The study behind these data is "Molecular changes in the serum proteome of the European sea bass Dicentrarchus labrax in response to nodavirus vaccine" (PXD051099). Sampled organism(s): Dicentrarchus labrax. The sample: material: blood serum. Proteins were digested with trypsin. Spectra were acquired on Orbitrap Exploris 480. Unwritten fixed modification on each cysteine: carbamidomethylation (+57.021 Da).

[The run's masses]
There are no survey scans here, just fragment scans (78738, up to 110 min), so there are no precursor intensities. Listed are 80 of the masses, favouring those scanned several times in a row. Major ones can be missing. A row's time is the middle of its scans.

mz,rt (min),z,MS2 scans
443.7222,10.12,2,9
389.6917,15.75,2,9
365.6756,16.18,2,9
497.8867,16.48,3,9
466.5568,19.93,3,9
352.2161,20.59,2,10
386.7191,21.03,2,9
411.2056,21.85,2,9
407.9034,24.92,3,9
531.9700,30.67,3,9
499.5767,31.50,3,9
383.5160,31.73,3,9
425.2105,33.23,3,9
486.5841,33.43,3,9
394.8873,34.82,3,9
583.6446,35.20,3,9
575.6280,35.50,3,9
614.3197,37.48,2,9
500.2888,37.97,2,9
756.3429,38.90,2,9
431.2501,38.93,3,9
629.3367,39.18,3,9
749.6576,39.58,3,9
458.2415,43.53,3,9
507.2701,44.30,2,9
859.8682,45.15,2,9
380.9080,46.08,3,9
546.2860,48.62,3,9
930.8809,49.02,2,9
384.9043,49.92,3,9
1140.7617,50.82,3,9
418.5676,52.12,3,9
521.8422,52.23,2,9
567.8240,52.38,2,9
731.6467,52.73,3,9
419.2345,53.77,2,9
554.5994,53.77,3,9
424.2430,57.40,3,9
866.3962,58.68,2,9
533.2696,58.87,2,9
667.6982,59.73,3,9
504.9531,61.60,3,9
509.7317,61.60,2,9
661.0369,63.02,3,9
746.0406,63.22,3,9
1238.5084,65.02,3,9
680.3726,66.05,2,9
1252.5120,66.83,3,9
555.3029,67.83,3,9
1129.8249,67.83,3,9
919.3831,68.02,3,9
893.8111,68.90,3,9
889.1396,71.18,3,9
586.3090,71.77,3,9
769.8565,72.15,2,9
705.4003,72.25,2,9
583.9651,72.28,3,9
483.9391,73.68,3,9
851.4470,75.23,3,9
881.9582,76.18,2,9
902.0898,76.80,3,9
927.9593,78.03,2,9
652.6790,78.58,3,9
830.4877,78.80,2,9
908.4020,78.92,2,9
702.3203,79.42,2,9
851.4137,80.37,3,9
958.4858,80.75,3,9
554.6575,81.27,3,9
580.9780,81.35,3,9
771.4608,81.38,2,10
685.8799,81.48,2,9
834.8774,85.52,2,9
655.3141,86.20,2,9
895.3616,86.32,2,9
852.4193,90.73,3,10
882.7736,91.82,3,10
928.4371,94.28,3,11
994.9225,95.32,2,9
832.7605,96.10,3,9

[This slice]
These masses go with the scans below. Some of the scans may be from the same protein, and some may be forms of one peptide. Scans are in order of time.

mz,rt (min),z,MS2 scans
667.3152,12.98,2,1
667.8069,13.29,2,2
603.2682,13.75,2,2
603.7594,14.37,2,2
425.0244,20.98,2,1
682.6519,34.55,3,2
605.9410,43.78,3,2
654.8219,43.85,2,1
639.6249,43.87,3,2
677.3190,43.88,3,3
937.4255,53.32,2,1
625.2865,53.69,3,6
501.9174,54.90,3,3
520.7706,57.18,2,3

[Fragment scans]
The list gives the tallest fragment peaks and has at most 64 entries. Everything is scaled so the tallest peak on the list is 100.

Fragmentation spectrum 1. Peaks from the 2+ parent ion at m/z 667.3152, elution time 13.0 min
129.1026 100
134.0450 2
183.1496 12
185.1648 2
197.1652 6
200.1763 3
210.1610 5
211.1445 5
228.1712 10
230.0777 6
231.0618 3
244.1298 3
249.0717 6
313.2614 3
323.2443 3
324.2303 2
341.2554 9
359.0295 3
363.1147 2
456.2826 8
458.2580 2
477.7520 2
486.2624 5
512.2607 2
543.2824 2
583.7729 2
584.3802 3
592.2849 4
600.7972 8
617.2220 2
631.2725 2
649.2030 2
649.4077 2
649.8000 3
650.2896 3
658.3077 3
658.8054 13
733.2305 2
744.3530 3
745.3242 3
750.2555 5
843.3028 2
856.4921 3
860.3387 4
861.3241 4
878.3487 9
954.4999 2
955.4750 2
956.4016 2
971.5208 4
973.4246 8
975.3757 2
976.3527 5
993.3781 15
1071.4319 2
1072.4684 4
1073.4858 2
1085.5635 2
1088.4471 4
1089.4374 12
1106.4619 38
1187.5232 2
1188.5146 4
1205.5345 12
Fragment annotation: y1 134.0450; a2 200.1763; b2-H2O 210.1610; b2-NH3 211.1445; b2 228.1712; internal ND 230.0777; y2-H2O 231.0618; internal DK 244.1298; y2 249.0717; a3 313.2614; b3-H2O 323.2443; b3-NH3 324.2303; b3 341.2554; y3 363.1147; b4 456.2826; b9-NH3 2+ 477.7520; b9 2+ 486.2624; b10 2+ 543.2824; b5 584.3802; b11-NH3 2+ 592.2849; b11 2+ 600.7972; y6 649.2030; prec-H2O 2+ 658.3077; prec-NH3 2+ 658.8054; y7-NH3 733.2305; y7 750.2555; b8 856.4921; y8-H2O 860.3387; y8-NH3 861.3241; y8 878.3487; b9-NH3 954.4999; b9 971.5208; y9-H2O 975.3757; y9-NH3 976.3527; y9 993.3781; b10 1085.5635; y10-H2O 1088.4471; y10-NH3 1089.4374; y10 1106.4619; y11-H2O 1187.5232; y11-NH3 1188.5146; y11 1205.5345
Best match: KVIDKTGNDNDD
Conf.: very strong
Runners-up: -
Source protein: Prothrombin (f2, A0A8C4GZG9)

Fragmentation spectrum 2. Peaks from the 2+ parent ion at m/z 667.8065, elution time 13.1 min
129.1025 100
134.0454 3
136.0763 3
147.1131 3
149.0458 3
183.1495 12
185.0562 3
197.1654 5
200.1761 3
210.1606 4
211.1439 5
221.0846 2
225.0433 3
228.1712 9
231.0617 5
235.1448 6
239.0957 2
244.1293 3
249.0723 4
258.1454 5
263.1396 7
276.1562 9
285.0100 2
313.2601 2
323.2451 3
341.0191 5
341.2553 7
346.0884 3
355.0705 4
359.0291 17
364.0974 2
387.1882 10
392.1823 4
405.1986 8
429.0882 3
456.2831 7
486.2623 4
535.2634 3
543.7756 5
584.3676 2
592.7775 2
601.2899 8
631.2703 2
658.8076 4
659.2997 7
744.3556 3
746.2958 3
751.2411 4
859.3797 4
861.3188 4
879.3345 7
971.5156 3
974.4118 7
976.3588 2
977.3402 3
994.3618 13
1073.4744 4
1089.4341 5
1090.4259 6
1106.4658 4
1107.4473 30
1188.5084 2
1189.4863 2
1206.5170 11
Compared with scan 1, this peptide measures about 0.98 Da heavier. The peaks in common include scan 1's b2, b3, b4, b9, b9 2+, y1 and y2. Shifted by that mass, divided by the ion's charge: that scan's b10 2+ to 543.7756, b11 2+ to 601.2899, y3 to 364.0974, y7 to 751.2411, y8 to 879.3345.
Fragment annotation: y1 134.0454; a2 200.1761; b2-H2O 210.1606; b2-NH3 211.1439; b2 228.1712; y2-H2O 231.0617; internal DK 244.1293; y2 249.0723; a3 313.2601; b3-H2O 323.2451; b3 341.2553; y3-H2O 346.0884; y3 364.0974; b4 456.2831; b9 2+ 486.2623; b10-NH3 2+ 535.2634; b10 2+ 543.7756; b11-NH3 2+ 592.7775; b11 2+ 601.2899; prec-H2O 2+ 658.8076; prec-NH3 2+ 659.2997; y7 751.2411; y8-H2O 861.3188; y8 879.3345; b9 971.5156; y9-H2O 976.3588; y9-NH3 977.3402; y9 994.3618; y10-H2O 1089.4341; y10-NH3 1090.4259; y10 1107.4473; y11-H2O 1188.5084; y11-NH3 1189.4863; y11 1206.5170
Best match: KVIDKTGNDN(+0.98)DD
Conf.: very strong
Runners-up: -
Source protein: Prothrombin (f2, A0A8C4GZG9)

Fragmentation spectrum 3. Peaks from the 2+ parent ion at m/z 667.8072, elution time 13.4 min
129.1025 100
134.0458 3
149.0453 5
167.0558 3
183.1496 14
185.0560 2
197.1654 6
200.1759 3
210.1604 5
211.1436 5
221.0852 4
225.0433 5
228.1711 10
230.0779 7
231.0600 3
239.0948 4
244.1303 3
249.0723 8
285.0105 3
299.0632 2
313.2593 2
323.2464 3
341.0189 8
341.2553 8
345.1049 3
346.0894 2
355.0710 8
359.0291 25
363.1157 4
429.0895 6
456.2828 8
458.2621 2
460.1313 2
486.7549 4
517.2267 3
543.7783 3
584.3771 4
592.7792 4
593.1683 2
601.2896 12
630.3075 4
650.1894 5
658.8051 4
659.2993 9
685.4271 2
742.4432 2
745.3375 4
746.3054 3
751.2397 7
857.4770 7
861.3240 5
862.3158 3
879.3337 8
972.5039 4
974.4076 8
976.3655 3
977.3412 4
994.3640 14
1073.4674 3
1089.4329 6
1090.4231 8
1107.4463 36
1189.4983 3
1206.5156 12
Same precursor as scan 2 and at about the same time. A modification may sit on another residue here, which would move the fragments between the two sites. Recurring here: scan 2's b11 2+, y1, y2, y7, y8, y9, y10 and y11.
Fragment annotation: y1 134.0458; a2 200.1759; b2-H2O 210.1604; b2-NH3 211.1436; b2 228.1711; internal DN 230.0779; y2-H2O 231.0600; internal DK 244.1303; y2 249.0723; a3 313.2593; b3-H2O 323.2464; b3 341.2553; y3-H2O 345.1049; y3-NH3 346.0894; y3 363.1157; b4 456.2828; internal IDKT 458.2621; y4-H2O 460.1313; b9 2+ 486.7549; b10 2+ 543.7783; b5 584.3771; b11-NH3 2+ 592.7792; y5 593.1683; b11 2+ 601.2896; y6 650.1894; prec-H2O 2+ 658.8051; prec-NH3 2+ 659.2993; b6 685.4271; b7 742.4432; y7 751.2397; b8 857.4770; y8-H2O 861.3240; y8-NH3 862.3158; y8 879.3337; b9 972.5039; y9-NH3 977.3412; y9 994.3640; y10-H2O 1089.4329; y10-NH3 1090.4231; y10 1107.4463; y11-NH3 1189.4983; y11 1206.5156
Best match: KVIDKTGN(+0.98)DNDD
Conf.: very strong
Runners-up: -
Source protein: Prothrombin (f2, A0A8C4GZG9)

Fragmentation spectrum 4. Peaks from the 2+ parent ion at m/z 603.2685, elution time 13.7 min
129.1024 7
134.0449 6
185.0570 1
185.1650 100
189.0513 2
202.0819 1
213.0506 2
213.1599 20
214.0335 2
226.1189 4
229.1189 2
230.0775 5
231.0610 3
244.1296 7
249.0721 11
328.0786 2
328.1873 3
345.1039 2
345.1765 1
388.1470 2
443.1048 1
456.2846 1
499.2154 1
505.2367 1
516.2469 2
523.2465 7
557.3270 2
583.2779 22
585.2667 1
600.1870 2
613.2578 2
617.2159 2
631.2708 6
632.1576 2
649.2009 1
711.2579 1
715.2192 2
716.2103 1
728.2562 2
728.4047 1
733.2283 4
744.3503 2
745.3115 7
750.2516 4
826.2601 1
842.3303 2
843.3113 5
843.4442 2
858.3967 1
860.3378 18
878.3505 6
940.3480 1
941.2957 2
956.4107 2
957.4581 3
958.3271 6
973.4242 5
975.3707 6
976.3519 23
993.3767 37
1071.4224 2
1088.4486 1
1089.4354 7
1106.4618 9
Against scan 1, the neutral mass is about 128.09 Da lighter. The peaks in common include that scan's y1, y2, y6, y7, y8, y9 and y10. Shifted by that mass: scan 1's b3 to 213.1599 (b2 here), b4 to 328.1873 (b3 here), b5 to 456.2846 (b4 here), b10 to 957.4581 (b9 here).
Fragment annotation: y1 134.0449; a2 185.1650; internal ND-CO 202.0819; b2 213.1599; internal ID 229.1189; internal ND 230.0775; y2-H2O 231.0610; internal DK 244.1296; y2 249.0721; b3 328.1873; y3-H2O 345.1039; internal DKT 345.1765; internal TGND 388.1470; b4 456.2846; b5 557.3270; y6 649.2009; y7-NH3 733.2283; y7 750.2516; y8-H2O 860.3378; y8 878.3505; b9 957.4581; y9-H2O 975.3707; y9-NH3 976.3519; y9 993.3767; y10-H2O 1088.4486; y10-NH3 1089.4354; y10 1106.4618
Best match: VIDKTGNDNDD
Conf.: very strong
Runners-up: -
Source protein: Prothrombin (f2, A0A8C4GZG9)

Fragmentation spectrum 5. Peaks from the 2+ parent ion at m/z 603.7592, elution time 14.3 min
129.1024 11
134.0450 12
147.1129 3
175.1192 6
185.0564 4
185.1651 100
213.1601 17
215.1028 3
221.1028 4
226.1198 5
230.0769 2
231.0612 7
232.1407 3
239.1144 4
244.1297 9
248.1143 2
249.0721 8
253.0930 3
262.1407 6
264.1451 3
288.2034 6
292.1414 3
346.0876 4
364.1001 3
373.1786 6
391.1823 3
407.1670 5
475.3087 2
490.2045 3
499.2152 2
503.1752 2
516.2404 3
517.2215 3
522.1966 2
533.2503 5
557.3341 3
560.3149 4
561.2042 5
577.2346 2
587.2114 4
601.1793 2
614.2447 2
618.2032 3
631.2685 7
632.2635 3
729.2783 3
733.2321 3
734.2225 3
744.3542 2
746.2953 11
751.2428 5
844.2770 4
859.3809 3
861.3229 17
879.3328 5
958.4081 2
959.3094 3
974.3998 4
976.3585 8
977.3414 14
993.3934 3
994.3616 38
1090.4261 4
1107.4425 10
Compared with scan 4, this peptide measures about 0.98 Da heavier. The peaks in common include that scan's b2, b5, y1 and y2. Shifted by that mass: that scan's y7 to 751.2428, y8 to 879.3328, y9 to 994.3616, y10 to 1107.4425.
Fragment annotation: y1 134.0450; a2 185.1651; b2 213.1601; internal ND 230.0769; y2-H2O 231.0612; internal DK 244.1297; y2 249.0721; y3-H2O 346.0876; y3 364.1001; b5 557.3341; y7-H2O 733.2321; y7 751.2428; y8-H2O 861.3229; y8 879.3328; y9-H2O 976.3585; y9-NH3 977.3414; y9 994.3616; y10-NH3 1090.4261; y10 1107.4425
Best match: VIDKTGNDN(+0.98)DD
Conf.: strong
Runners-up: VIDKTGN(+0.98)DNDD (very weak)
The fragments leave the site open.
Source protein: Prothrombin (f2, A0A8C4GZG9)

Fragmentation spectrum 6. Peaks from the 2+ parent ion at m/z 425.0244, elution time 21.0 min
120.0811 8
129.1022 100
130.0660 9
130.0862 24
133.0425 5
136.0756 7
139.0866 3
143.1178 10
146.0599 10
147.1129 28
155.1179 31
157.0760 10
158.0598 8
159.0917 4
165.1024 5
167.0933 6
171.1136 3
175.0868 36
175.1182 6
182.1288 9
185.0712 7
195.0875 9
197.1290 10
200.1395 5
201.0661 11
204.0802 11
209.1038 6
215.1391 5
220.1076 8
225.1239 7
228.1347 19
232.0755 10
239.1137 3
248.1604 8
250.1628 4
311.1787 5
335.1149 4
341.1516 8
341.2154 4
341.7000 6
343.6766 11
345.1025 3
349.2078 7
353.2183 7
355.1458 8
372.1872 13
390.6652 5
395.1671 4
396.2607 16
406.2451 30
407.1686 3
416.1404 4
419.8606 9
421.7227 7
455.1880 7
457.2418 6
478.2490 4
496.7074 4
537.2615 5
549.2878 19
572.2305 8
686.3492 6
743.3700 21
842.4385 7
Fragment annotation: none
Best match: unassigned

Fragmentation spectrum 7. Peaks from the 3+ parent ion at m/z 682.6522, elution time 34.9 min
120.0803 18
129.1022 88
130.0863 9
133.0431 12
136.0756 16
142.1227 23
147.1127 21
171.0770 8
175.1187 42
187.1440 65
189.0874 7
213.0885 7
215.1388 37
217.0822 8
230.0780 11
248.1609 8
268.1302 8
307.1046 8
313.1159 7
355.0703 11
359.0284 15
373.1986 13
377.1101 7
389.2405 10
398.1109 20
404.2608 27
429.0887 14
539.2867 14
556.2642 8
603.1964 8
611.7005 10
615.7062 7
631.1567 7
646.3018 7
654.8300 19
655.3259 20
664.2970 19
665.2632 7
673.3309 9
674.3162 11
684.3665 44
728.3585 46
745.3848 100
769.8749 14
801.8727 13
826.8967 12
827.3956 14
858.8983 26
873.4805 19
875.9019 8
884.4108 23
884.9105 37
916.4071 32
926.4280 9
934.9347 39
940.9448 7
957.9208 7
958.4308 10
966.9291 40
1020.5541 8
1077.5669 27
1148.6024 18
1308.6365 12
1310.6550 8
Fragment annotation: Imm-F 120.0803; Imm-C(cam) 133.0431; y1 175.1187; a2 187.1440; internal TD-CO 189.0874; b2 215.1388; internal TD 217.0822; internal DN 230.0780; y6 2+ 373.1986; internal DNM(+15.99) 377.1101; y3 404.2608; y9 2+ 539.2867; y11-NH3 2+ 646.3018; y11 2+ 654.8300; y11 2+ iso1 655.3259; b6-CH4SO 674.3162; y12 2+ 728.3585; y6 745.3848; y13-CH4SO 2+ 769.8749; y13 2+ 801.8727; y14-CH4SO 2+ 826.8967; y14-CH4SO 2+ iso1 827.3956; y14 2+ 858.8983; y7 873.4805; y15-CH4SO 2+ 884.4108; y15-CH4SO 2+ iso1 884.9105; y15 2+ 916.4071; y16-CH4SO 2+ 934.9347; y16-H2O 2+ 957.9208; y16-NH3 2+ 958.4308; y16 2+ 966.9291; y8 1020.5541; y9 1077.5669; y10 1148.6024; y11 1308.6365
Best match: ITDNM(+15.99)FCAGFKPEDTKR
Conf.: very strong
Runners-up: -
Source protein: Prothrombin (f2, A0A8C4GZG9)

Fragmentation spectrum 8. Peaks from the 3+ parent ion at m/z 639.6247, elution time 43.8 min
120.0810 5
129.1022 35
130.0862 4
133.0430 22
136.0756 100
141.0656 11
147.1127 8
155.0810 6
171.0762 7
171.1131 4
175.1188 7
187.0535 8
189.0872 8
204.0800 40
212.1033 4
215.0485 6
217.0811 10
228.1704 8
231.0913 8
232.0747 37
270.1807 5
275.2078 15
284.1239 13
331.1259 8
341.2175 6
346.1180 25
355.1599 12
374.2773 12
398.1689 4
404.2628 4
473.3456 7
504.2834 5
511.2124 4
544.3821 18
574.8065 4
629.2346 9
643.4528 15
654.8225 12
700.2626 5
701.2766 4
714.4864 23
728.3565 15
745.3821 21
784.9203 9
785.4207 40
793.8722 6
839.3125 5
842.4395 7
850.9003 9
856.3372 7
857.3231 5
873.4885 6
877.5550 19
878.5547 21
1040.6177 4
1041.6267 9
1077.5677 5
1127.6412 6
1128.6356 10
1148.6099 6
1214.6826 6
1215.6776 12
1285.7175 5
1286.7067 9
Relative to scan 7, this peptide measures about 129.08 Da lighter. Shared peaks include that scan's y1, y3, y6, y7, y9, y10, y11 2+ and y12 2+.
Fragment annotation: Imm-F 120.0810; Imm-C(cam) 133.0430; y1 175.1188; a2 189.0872; b2 217.0811; b3 331.1259; y3 404.2628; y10 2+ 574.8065; y11 2+ 654.8225; y12 2+ 728.3565; y6 745.3821; y13 2+ 793.8722; y14 2+ 850.9003; y7 873.4885; y9 1077.5677; y10 1148.6099
Best match: TDNMFCAGFKPEDTKR
Conf.: very strong
Runners-up: -
Source protein: Prothrombin (f2, A0A8C4GZG9)

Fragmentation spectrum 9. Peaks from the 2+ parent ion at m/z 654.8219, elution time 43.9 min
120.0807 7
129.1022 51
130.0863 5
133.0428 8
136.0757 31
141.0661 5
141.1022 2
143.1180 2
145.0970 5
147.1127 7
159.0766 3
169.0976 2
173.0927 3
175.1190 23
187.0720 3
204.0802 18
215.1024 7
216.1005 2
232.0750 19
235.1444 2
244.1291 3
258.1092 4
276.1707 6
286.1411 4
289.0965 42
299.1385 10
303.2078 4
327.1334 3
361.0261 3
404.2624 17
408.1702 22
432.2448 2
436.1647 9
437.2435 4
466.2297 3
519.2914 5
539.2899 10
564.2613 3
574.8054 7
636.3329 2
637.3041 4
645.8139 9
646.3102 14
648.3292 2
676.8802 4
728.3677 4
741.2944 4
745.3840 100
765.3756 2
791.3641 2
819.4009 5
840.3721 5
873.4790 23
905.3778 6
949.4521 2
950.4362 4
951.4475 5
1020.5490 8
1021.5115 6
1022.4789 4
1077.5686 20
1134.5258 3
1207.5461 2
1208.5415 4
Relative to scan 8, the neutral mass is about 608.22 Da lighter. Shared peaks include scan 8's y1, y3, y6, y7, y9 and y10 2+.
Fragment annotation: Imm-F 120.0807; a1 133.0428; y1 175.1190; a2 204.0802; b2 232.0750; internal FK 276.1707; b3 289.0965; y3 404.2624; a4 408.1702; b4 436.1647; y7 2+ 437.2435; y4 519.2914; y9 2+ 539.2899; b5 564.2613; y10 2+ 574.8054; prec-H2O 2+ 645.8139; prec-NH3 2+ 646.3102; y5 648.3292; y6 745.3840; y7 873.4790; b8 905.3778; y8 1020.5490; y9 1077.5686; b10 1134.5258
Best match: CAGFKPEDTKR
Conf.: very strong
Runners-up: -
Source protein: Prothrombin (f2, A0A8C4GZG9)

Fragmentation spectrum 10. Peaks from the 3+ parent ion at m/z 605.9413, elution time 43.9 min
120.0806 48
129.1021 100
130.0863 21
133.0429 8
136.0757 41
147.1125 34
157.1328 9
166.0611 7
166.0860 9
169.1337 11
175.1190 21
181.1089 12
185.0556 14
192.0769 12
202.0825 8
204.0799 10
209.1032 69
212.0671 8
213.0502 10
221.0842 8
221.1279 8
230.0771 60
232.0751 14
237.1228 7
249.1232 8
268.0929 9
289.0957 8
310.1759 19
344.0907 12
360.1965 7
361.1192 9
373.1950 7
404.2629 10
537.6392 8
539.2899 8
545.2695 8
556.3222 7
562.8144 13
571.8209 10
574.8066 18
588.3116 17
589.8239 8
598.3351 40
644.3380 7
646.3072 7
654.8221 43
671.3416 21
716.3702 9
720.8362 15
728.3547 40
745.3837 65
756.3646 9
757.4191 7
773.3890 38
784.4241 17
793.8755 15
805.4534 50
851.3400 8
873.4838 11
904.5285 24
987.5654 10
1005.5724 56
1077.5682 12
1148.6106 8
Relative to scan 8, the neutral mass is about 101.05 Da lighter. Recurring here: scan 8's y6, y7, y9, y10, y10 2+, y11 2+, y12 2+ and y13 2+. Shifted by that mass: that scan's b3 to 230.0771 (b2 here).
Fragment annotation: Imm-F 120.0806; Imm-C(cam) 133.0429; y1 175.1190; a2 202.0825; b2-H2O 212.0671; b2-NH3 213.0502; b2 230.0771; internal CAG 289.0957; b3-NH3 344.0907; b3 361.1192; y6 2+ 373.1950; y3 404.2629; y9 2+ 539.2899; y10 2+ 574.8066; y11-NH3 2+ 646.3072; y11 2+ 654.8221; y12 2+ 728.3547; y6 745.3837; y13 2+ 793.8755; y7 873.4838; y9 1077.5682; y10 1148.6106
Best match: DNMFCAGFKPEDTKR
Conf.: very strong
Runners-up: -
Source protein: Prothrombin (f2, A0A8C4GZG9)

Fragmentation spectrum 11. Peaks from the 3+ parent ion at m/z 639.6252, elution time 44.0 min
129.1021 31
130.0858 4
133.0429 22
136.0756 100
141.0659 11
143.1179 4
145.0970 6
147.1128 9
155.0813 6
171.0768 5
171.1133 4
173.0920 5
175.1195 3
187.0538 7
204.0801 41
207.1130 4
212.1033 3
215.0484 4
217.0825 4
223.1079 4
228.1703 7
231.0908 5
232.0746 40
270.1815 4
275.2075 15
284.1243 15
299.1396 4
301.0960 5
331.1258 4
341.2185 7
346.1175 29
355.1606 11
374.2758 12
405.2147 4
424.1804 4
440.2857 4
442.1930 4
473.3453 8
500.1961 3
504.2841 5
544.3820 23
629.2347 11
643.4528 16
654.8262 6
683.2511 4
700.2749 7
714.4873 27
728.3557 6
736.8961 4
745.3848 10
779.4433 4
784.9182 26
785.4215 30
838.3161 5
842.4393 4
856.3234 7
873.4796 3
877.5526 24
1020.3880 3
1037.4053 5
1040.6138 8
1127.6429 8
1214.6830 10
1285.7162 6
Same precursor as scan 8 and at about the same time. Shared peaks include that scan's b2, b3, y1, y6, y7, y11 2+ and y12 2+.
Fragment annotation: Imm-C(cam) 133.0429; y1 175.1195; b2 217.0825; b3 331.1258; y11 2+ 654.8262; y12 2+ 728.3557; y6 745.3848; y7 873.4796
Best match: TDNMFCAGFKPEDTKR
Conf.: strong
Runners-up: -
Source protein: Prothrombin (f2, A0A8C4GZG9)

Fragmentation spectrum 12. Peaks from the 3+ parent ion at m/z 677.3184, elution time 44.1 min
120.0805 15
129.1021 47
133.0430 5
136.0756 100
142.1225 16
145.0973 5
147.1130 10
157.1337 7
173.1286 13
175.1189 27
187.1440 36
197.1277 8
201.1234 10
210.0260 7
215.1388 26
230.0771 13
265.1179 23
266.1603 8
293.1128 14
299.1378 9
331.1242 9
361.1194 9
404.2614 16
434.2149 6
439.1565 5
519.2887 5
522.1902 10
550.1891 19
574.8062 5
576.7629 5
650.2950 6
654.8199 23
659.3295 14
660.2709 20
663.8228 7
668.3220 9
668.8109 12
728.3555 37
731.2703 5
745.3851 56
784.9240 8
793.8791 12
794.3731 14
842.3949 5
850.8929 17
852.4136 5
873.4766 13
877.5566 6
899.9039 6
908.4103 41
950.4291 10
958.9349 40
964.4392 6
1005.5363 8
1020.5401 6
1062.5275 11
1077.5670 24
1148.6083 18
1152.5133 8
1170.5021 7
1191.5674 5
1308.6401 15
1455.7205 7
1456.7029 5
Relative to scan 7, the neutral mass is about 16.00 Da lighter. The peaks in common include that scan's y6, y7, y8, y9, y10, y11, y11 2+ and y12 2+. Moved by the same mass, divided by the ion's charge: that scan's y13 2+ to 793.8791, y14 2+ to 850.8929, y15 2+ to 908.4103, y16 2+ to 958.9349.
Fragment annotation: Imm-F 120.0805; Imm-C(cam) 133.0430; y1 175.1189; a2 187.1440; b2-H2O 197.1277; b2 215.1388; internal DN 230.0771; internal TDN 331.1242; internal DNM 361.1194; y3 404.2614; y4 519.2887; y10 2+ 574.8062; y11 2+ 654.8199; y12 2+ 728.3555; y6 745.3851; y13 2+ 793.8791; y14 2+ 850.8929; y7 873.4766; y15-NH3 2+ 899.9039; y15 2+ 908.4103; y16-NH3 2+ 950.4291; y16 2+ 958.9349; y8 1020.5401; y9 1077.5670; y10 1148.6083; y11 1308.6401
Best match: ITDNMFCAGFKPEDTKR
Conf.: very strong
Runners-up: -
Source protein: Prothrombin (f2, A0A8C4GZG9)

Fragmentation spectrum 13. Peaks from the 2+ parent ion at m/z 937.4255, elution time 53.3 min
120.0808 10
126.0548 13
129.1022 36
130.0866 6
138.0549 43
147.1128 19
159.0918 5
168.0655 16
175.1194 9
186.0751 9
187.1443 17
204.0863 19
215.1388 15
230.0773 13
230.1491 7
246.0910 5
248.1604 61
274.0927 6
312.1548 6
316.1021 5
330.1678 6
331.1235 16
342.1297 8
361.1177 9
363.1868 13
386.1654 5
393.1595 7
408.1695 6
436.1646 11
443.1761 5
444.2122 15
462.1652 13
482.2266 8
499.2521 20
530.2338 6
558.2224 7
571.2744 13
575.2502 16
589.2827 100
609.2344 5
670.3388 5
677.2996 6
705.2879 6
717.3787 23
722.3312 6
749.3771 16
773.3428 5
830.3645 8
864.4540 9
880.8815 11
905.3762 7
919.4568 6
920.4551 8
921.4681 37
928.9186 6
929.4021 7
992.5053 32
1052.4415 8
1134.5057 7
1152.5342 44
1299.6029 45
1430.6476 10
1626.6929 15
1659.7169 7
Relative to scan 12, this peptide measures about 156.10 Da lighter. The peaks in common include that scan's b2. Moved by the same mass: scan 12's y3 to 248.1604 (y2 here), y4 to 363.1868 (y3 here), y6 to 589.2827 (y5 here), y7 to 717.3787 (y6 here), y8 to 864.4540 (y7 here).
Fragment annotation: Imm-F 120.0808; y1-H2O 129.1022; y1-NH3 130.0866; y1 147.1128; a2 187.1443; b2 215.1388; internal DN 230.0773; y2-H2O 230.1491; internal NM 246.0910; y2 248.1604; b3-H2O 312.1548; b3 330.1678; internal TDN 331.1235; internal PED 342.1297; internal DNM 361.1177; y3 363.1868; internal NMF 393.1595; internal FCAG 436.1646; internal PEDT 443.1761; b4 444.2122; internal TDNM 462.1652; b5-NH3 558.2224; y5-H2O 571.2744; b5 575.2502; y5 589.2827; b6-NH3 705.2879; y6 717.3787; y14 2+ 830.3645; y7 864.4540; y15 2+ 880.8815; y8 921.4681; prec-NH3 2+ 928.9186; y9 992.5053; y10 1152.5342; y11 1299.6029; y12 1430.6476; b14 1626.6929; y14 1659.7169
Best match: ITDNMFCAGFKPEDTK
Conf.: very strong
Runners-up: -
Source protein: Prothrombin (f2, A0A8C4GZG9)

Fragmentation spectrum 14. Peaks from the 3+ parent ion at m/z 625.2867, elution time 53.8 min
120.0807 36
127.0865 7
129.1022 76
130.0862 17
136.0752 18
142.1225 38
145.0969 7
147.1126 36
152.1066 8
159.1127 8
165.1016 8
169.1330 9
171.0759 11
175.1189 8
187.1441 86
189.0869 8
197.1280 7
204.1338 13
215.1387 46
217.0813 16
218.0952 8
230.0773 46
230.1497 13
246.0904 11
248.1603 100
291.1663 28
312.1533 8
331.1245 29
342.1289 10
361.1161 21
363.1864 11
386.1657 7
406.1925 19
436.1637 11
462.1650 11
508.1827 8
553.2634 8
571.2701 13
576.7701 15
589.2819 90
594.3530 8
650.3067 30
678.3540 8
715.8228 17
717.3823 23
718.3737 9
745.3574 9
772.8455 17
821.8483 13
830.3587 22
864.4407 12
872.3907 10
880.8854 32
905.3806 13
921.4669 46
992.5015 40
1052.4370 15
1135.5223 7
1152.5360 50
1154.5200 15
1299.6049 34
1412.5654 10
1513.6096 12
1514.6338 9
Same neutral mass as scan 13, at another charge and at about the same time. Shared peaks include that scan's y6, y7, y8, y9, y10, y11, y14 2+ and y15 2+.
Fragment annotation: Imm-F 120.0807; y1-H2O 129.1022; y1-NH3 130.0862; y1 147.1126; a2 187.1441; internal TD-CO 189.0869; b2-H2O 197.1280; b2 215.1387; internal TD 217.0813; internal NM-CO 218.0952; internal DN 230.0773; y2-H2O 230.1497; internal NM 246.0904; y2 248.1603; b3-H2O 312.1533; internal TDN 331.1245; internal PED 342.1289; internal DNM 361.1161; y3 363.1864; internal FCAG 436.1637; internal TDNM 462.1650; internal DNMF 508.1827; y5-H2O 571.2701; y10 2+ 576.7701; y5 589.2819; y11 2+ 650.3067; y12 2+ 715.8228; y6 717.3823; y13 2+ 772.8455; y14-NH3 2+ 821.8483; y14 2+ 830.3587; y7 864.4407; y15 2+ 880.8854; y8 921.4669; y9 992.5015; y10 1152.5360; y11 1299.6049
Best match: ITDNMFCAGFKPEDTK
Conf.: very strong
Runners-up: -
Source protein: Prothrombin (f2, A0A8C4GZG9)

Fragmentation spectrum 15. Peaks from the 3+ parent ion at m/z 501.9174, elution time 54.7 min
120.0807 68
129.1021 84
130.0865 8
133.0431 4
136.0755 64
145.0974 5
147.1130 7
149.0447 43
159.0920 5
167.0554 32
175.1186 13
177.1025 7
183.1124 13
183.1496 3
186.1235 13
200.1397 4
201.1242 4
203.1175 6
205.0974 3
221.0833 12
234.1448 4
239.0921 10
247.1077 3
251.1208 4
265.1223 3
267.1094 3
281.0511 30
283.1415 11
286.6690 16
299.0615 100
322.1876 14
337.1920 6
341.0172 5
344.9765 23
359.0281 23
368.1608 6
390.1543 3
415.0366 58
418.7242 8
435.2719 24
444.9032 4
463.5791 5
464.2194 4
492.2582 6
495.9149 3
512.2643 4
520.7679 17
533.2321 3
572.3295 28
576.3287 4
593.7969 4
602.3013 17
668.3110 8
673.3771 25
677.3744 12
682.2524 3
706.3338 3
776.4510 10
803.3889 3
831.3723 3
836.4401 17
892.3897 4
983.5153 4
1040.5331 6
Fragment annotation: Imm-F 120.0807; Imm-Y 136.0755; y1 175.1186; b3-H2O 283.1415; y4 2+ 286.6690; y2 322.1876; y5 2+ 337.1920; internal YGF 368.1608; y6 2+ 418.7242; y3 435.2719; y11 3+ 463.5791; b4 464.2194; y7 2+ 492.2582; prec-H2O 3+ 495.9149; y8-NH3 2+ 512.2643; y8 2+ 520.7679; y4 572.3295; y9-NH3 2+ 593.7969; y9 2+ 602.3013; b6 668.3110; y5 673.3771; b7 831.3723; y6 836.4401; y7 983.5153; y8 1040.5331
Best match: DGKYGFYTHLFR
Conf.: very strong
Runners-up: -
Source protein: Prothrombin (f2, A0A8C4GZG9)

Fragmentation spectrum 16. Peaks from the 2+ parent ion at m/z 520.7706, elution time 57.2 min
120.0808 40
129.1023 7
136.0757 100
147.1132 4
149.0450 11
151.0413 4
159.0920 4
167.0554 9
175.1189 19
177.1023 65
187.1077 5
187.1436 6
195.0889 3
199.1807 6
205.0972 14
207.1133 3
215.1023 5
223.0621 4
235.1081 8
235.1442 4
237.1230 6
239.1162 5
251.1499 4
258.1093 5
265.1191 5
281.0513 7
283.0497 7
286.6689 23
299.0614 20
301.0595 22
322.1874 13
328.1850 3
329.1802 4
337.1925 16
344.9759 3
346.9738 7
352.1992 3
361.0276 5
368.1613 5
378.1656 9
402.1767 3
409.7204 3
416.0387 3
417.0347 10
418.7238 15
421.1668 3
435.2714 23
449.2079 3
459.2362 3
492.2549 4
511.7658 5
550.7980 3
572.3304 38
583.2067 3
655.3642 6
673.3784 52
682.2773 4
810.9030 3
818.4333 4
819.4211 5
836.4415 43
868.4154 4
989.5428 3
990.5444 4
Relative to scan 15, the neutral mass is about 463.20 Da lighter. Recurring here: scan 15's y3, y4, y4 2+, y5, y5 2+, y6, y6 2+ and y7 2+. Moved by the same mass: scan 15's b7 to 368.1613 (b3 here).
Fragment annotation: Imm-F 120.0808; Imm-Y 136.0757; y1 175.1189; a2 177.1023; b2 205.0972; internal YT-CO 237.1230; internal TH 239.1162; internal HL 251.1499; internal YT 265.1191; y4 2+ 286.6689; y2 322.1874; y5-H2O 2+ 328.1850; y5 2+ 337.1925; internal THL 352.1992; b3 368.1613; internal YTH 402.1767; y6-H2O 2+ 409.7204; y6 2+ 418.7238; y3 435.2714; y7 2+ 492.2549; prec-H2O 2+ 511.7658; y4 572.3304; y5-H2O 655.3642; y5 673.3784; y6-H2O 818.4333; y6-NH3 819.4211; y6 836.4415
Best match: GFYTHLFR
Conf.: very strong
Runners-up: -
Source protein: Prothrombin (f2, A0A8C4GZG9)

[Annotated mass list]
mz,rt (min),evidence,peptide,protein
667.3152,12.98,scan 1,KVIDKTGNDNDD,Prothrombin (A0A8C4GZG9)
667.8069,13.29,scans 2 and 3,KVIDKTGNDN(+0.98)DD,Prothrombin (A0A8C4GZG9)
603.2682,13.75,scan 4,VIDKTGNDNDD,Prothrombin (A0A8C4GZG9)
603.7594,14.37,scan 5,VIDKTGNDN(+0.98)DD (site uncertain),Prothrombin (A0A8C4GZG9)
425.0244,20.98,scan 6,not assigned,-
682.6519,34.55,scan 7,ITDNM(+15.99)FCAGFKPEDTKR,Prothrombin (A0A8C4GZG9)
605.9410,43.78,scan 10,DNMFCAGFKPEDTKR,Prothrombin (A0A8C4GZG9)
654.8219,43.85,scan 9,CAGFKPEDTKR,Prothrombin (A0A8C4GZG9)
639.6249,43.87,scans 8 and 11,TDNMFCAGFKPEDTKR,Prothrombin (A0A8C4GZG9)
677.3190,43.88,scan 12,ITDNMFCAGFKPEDTKR,Prothrombin (A0A8C4GZG9)
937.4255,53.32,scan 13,ITDNMFCAGFKPEDTK,Prothrombin (A0A8C4GZG9)
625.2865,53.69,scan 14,ITDNMFCAGFKPEDTK,Prothrombin (A0A8C4GZG9)
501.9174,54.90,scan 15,DGKYGFYTHLFR,Prothrombin (A0A8C4GZG9)
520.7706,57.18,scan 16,GFYTHLFR,Prothrombin (A0A8C4GZG9)

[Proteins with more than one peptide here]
- Scans 1, 2, 3, 4, 5, 7, 8, 9, 10, 11, 12, 13, 14, 15 and 16: 9 peptides of Prothrombin (f2, A0A8C4GZG9). These scans cover residues 536-552, 589-600 and 607-618 of its 618 residues.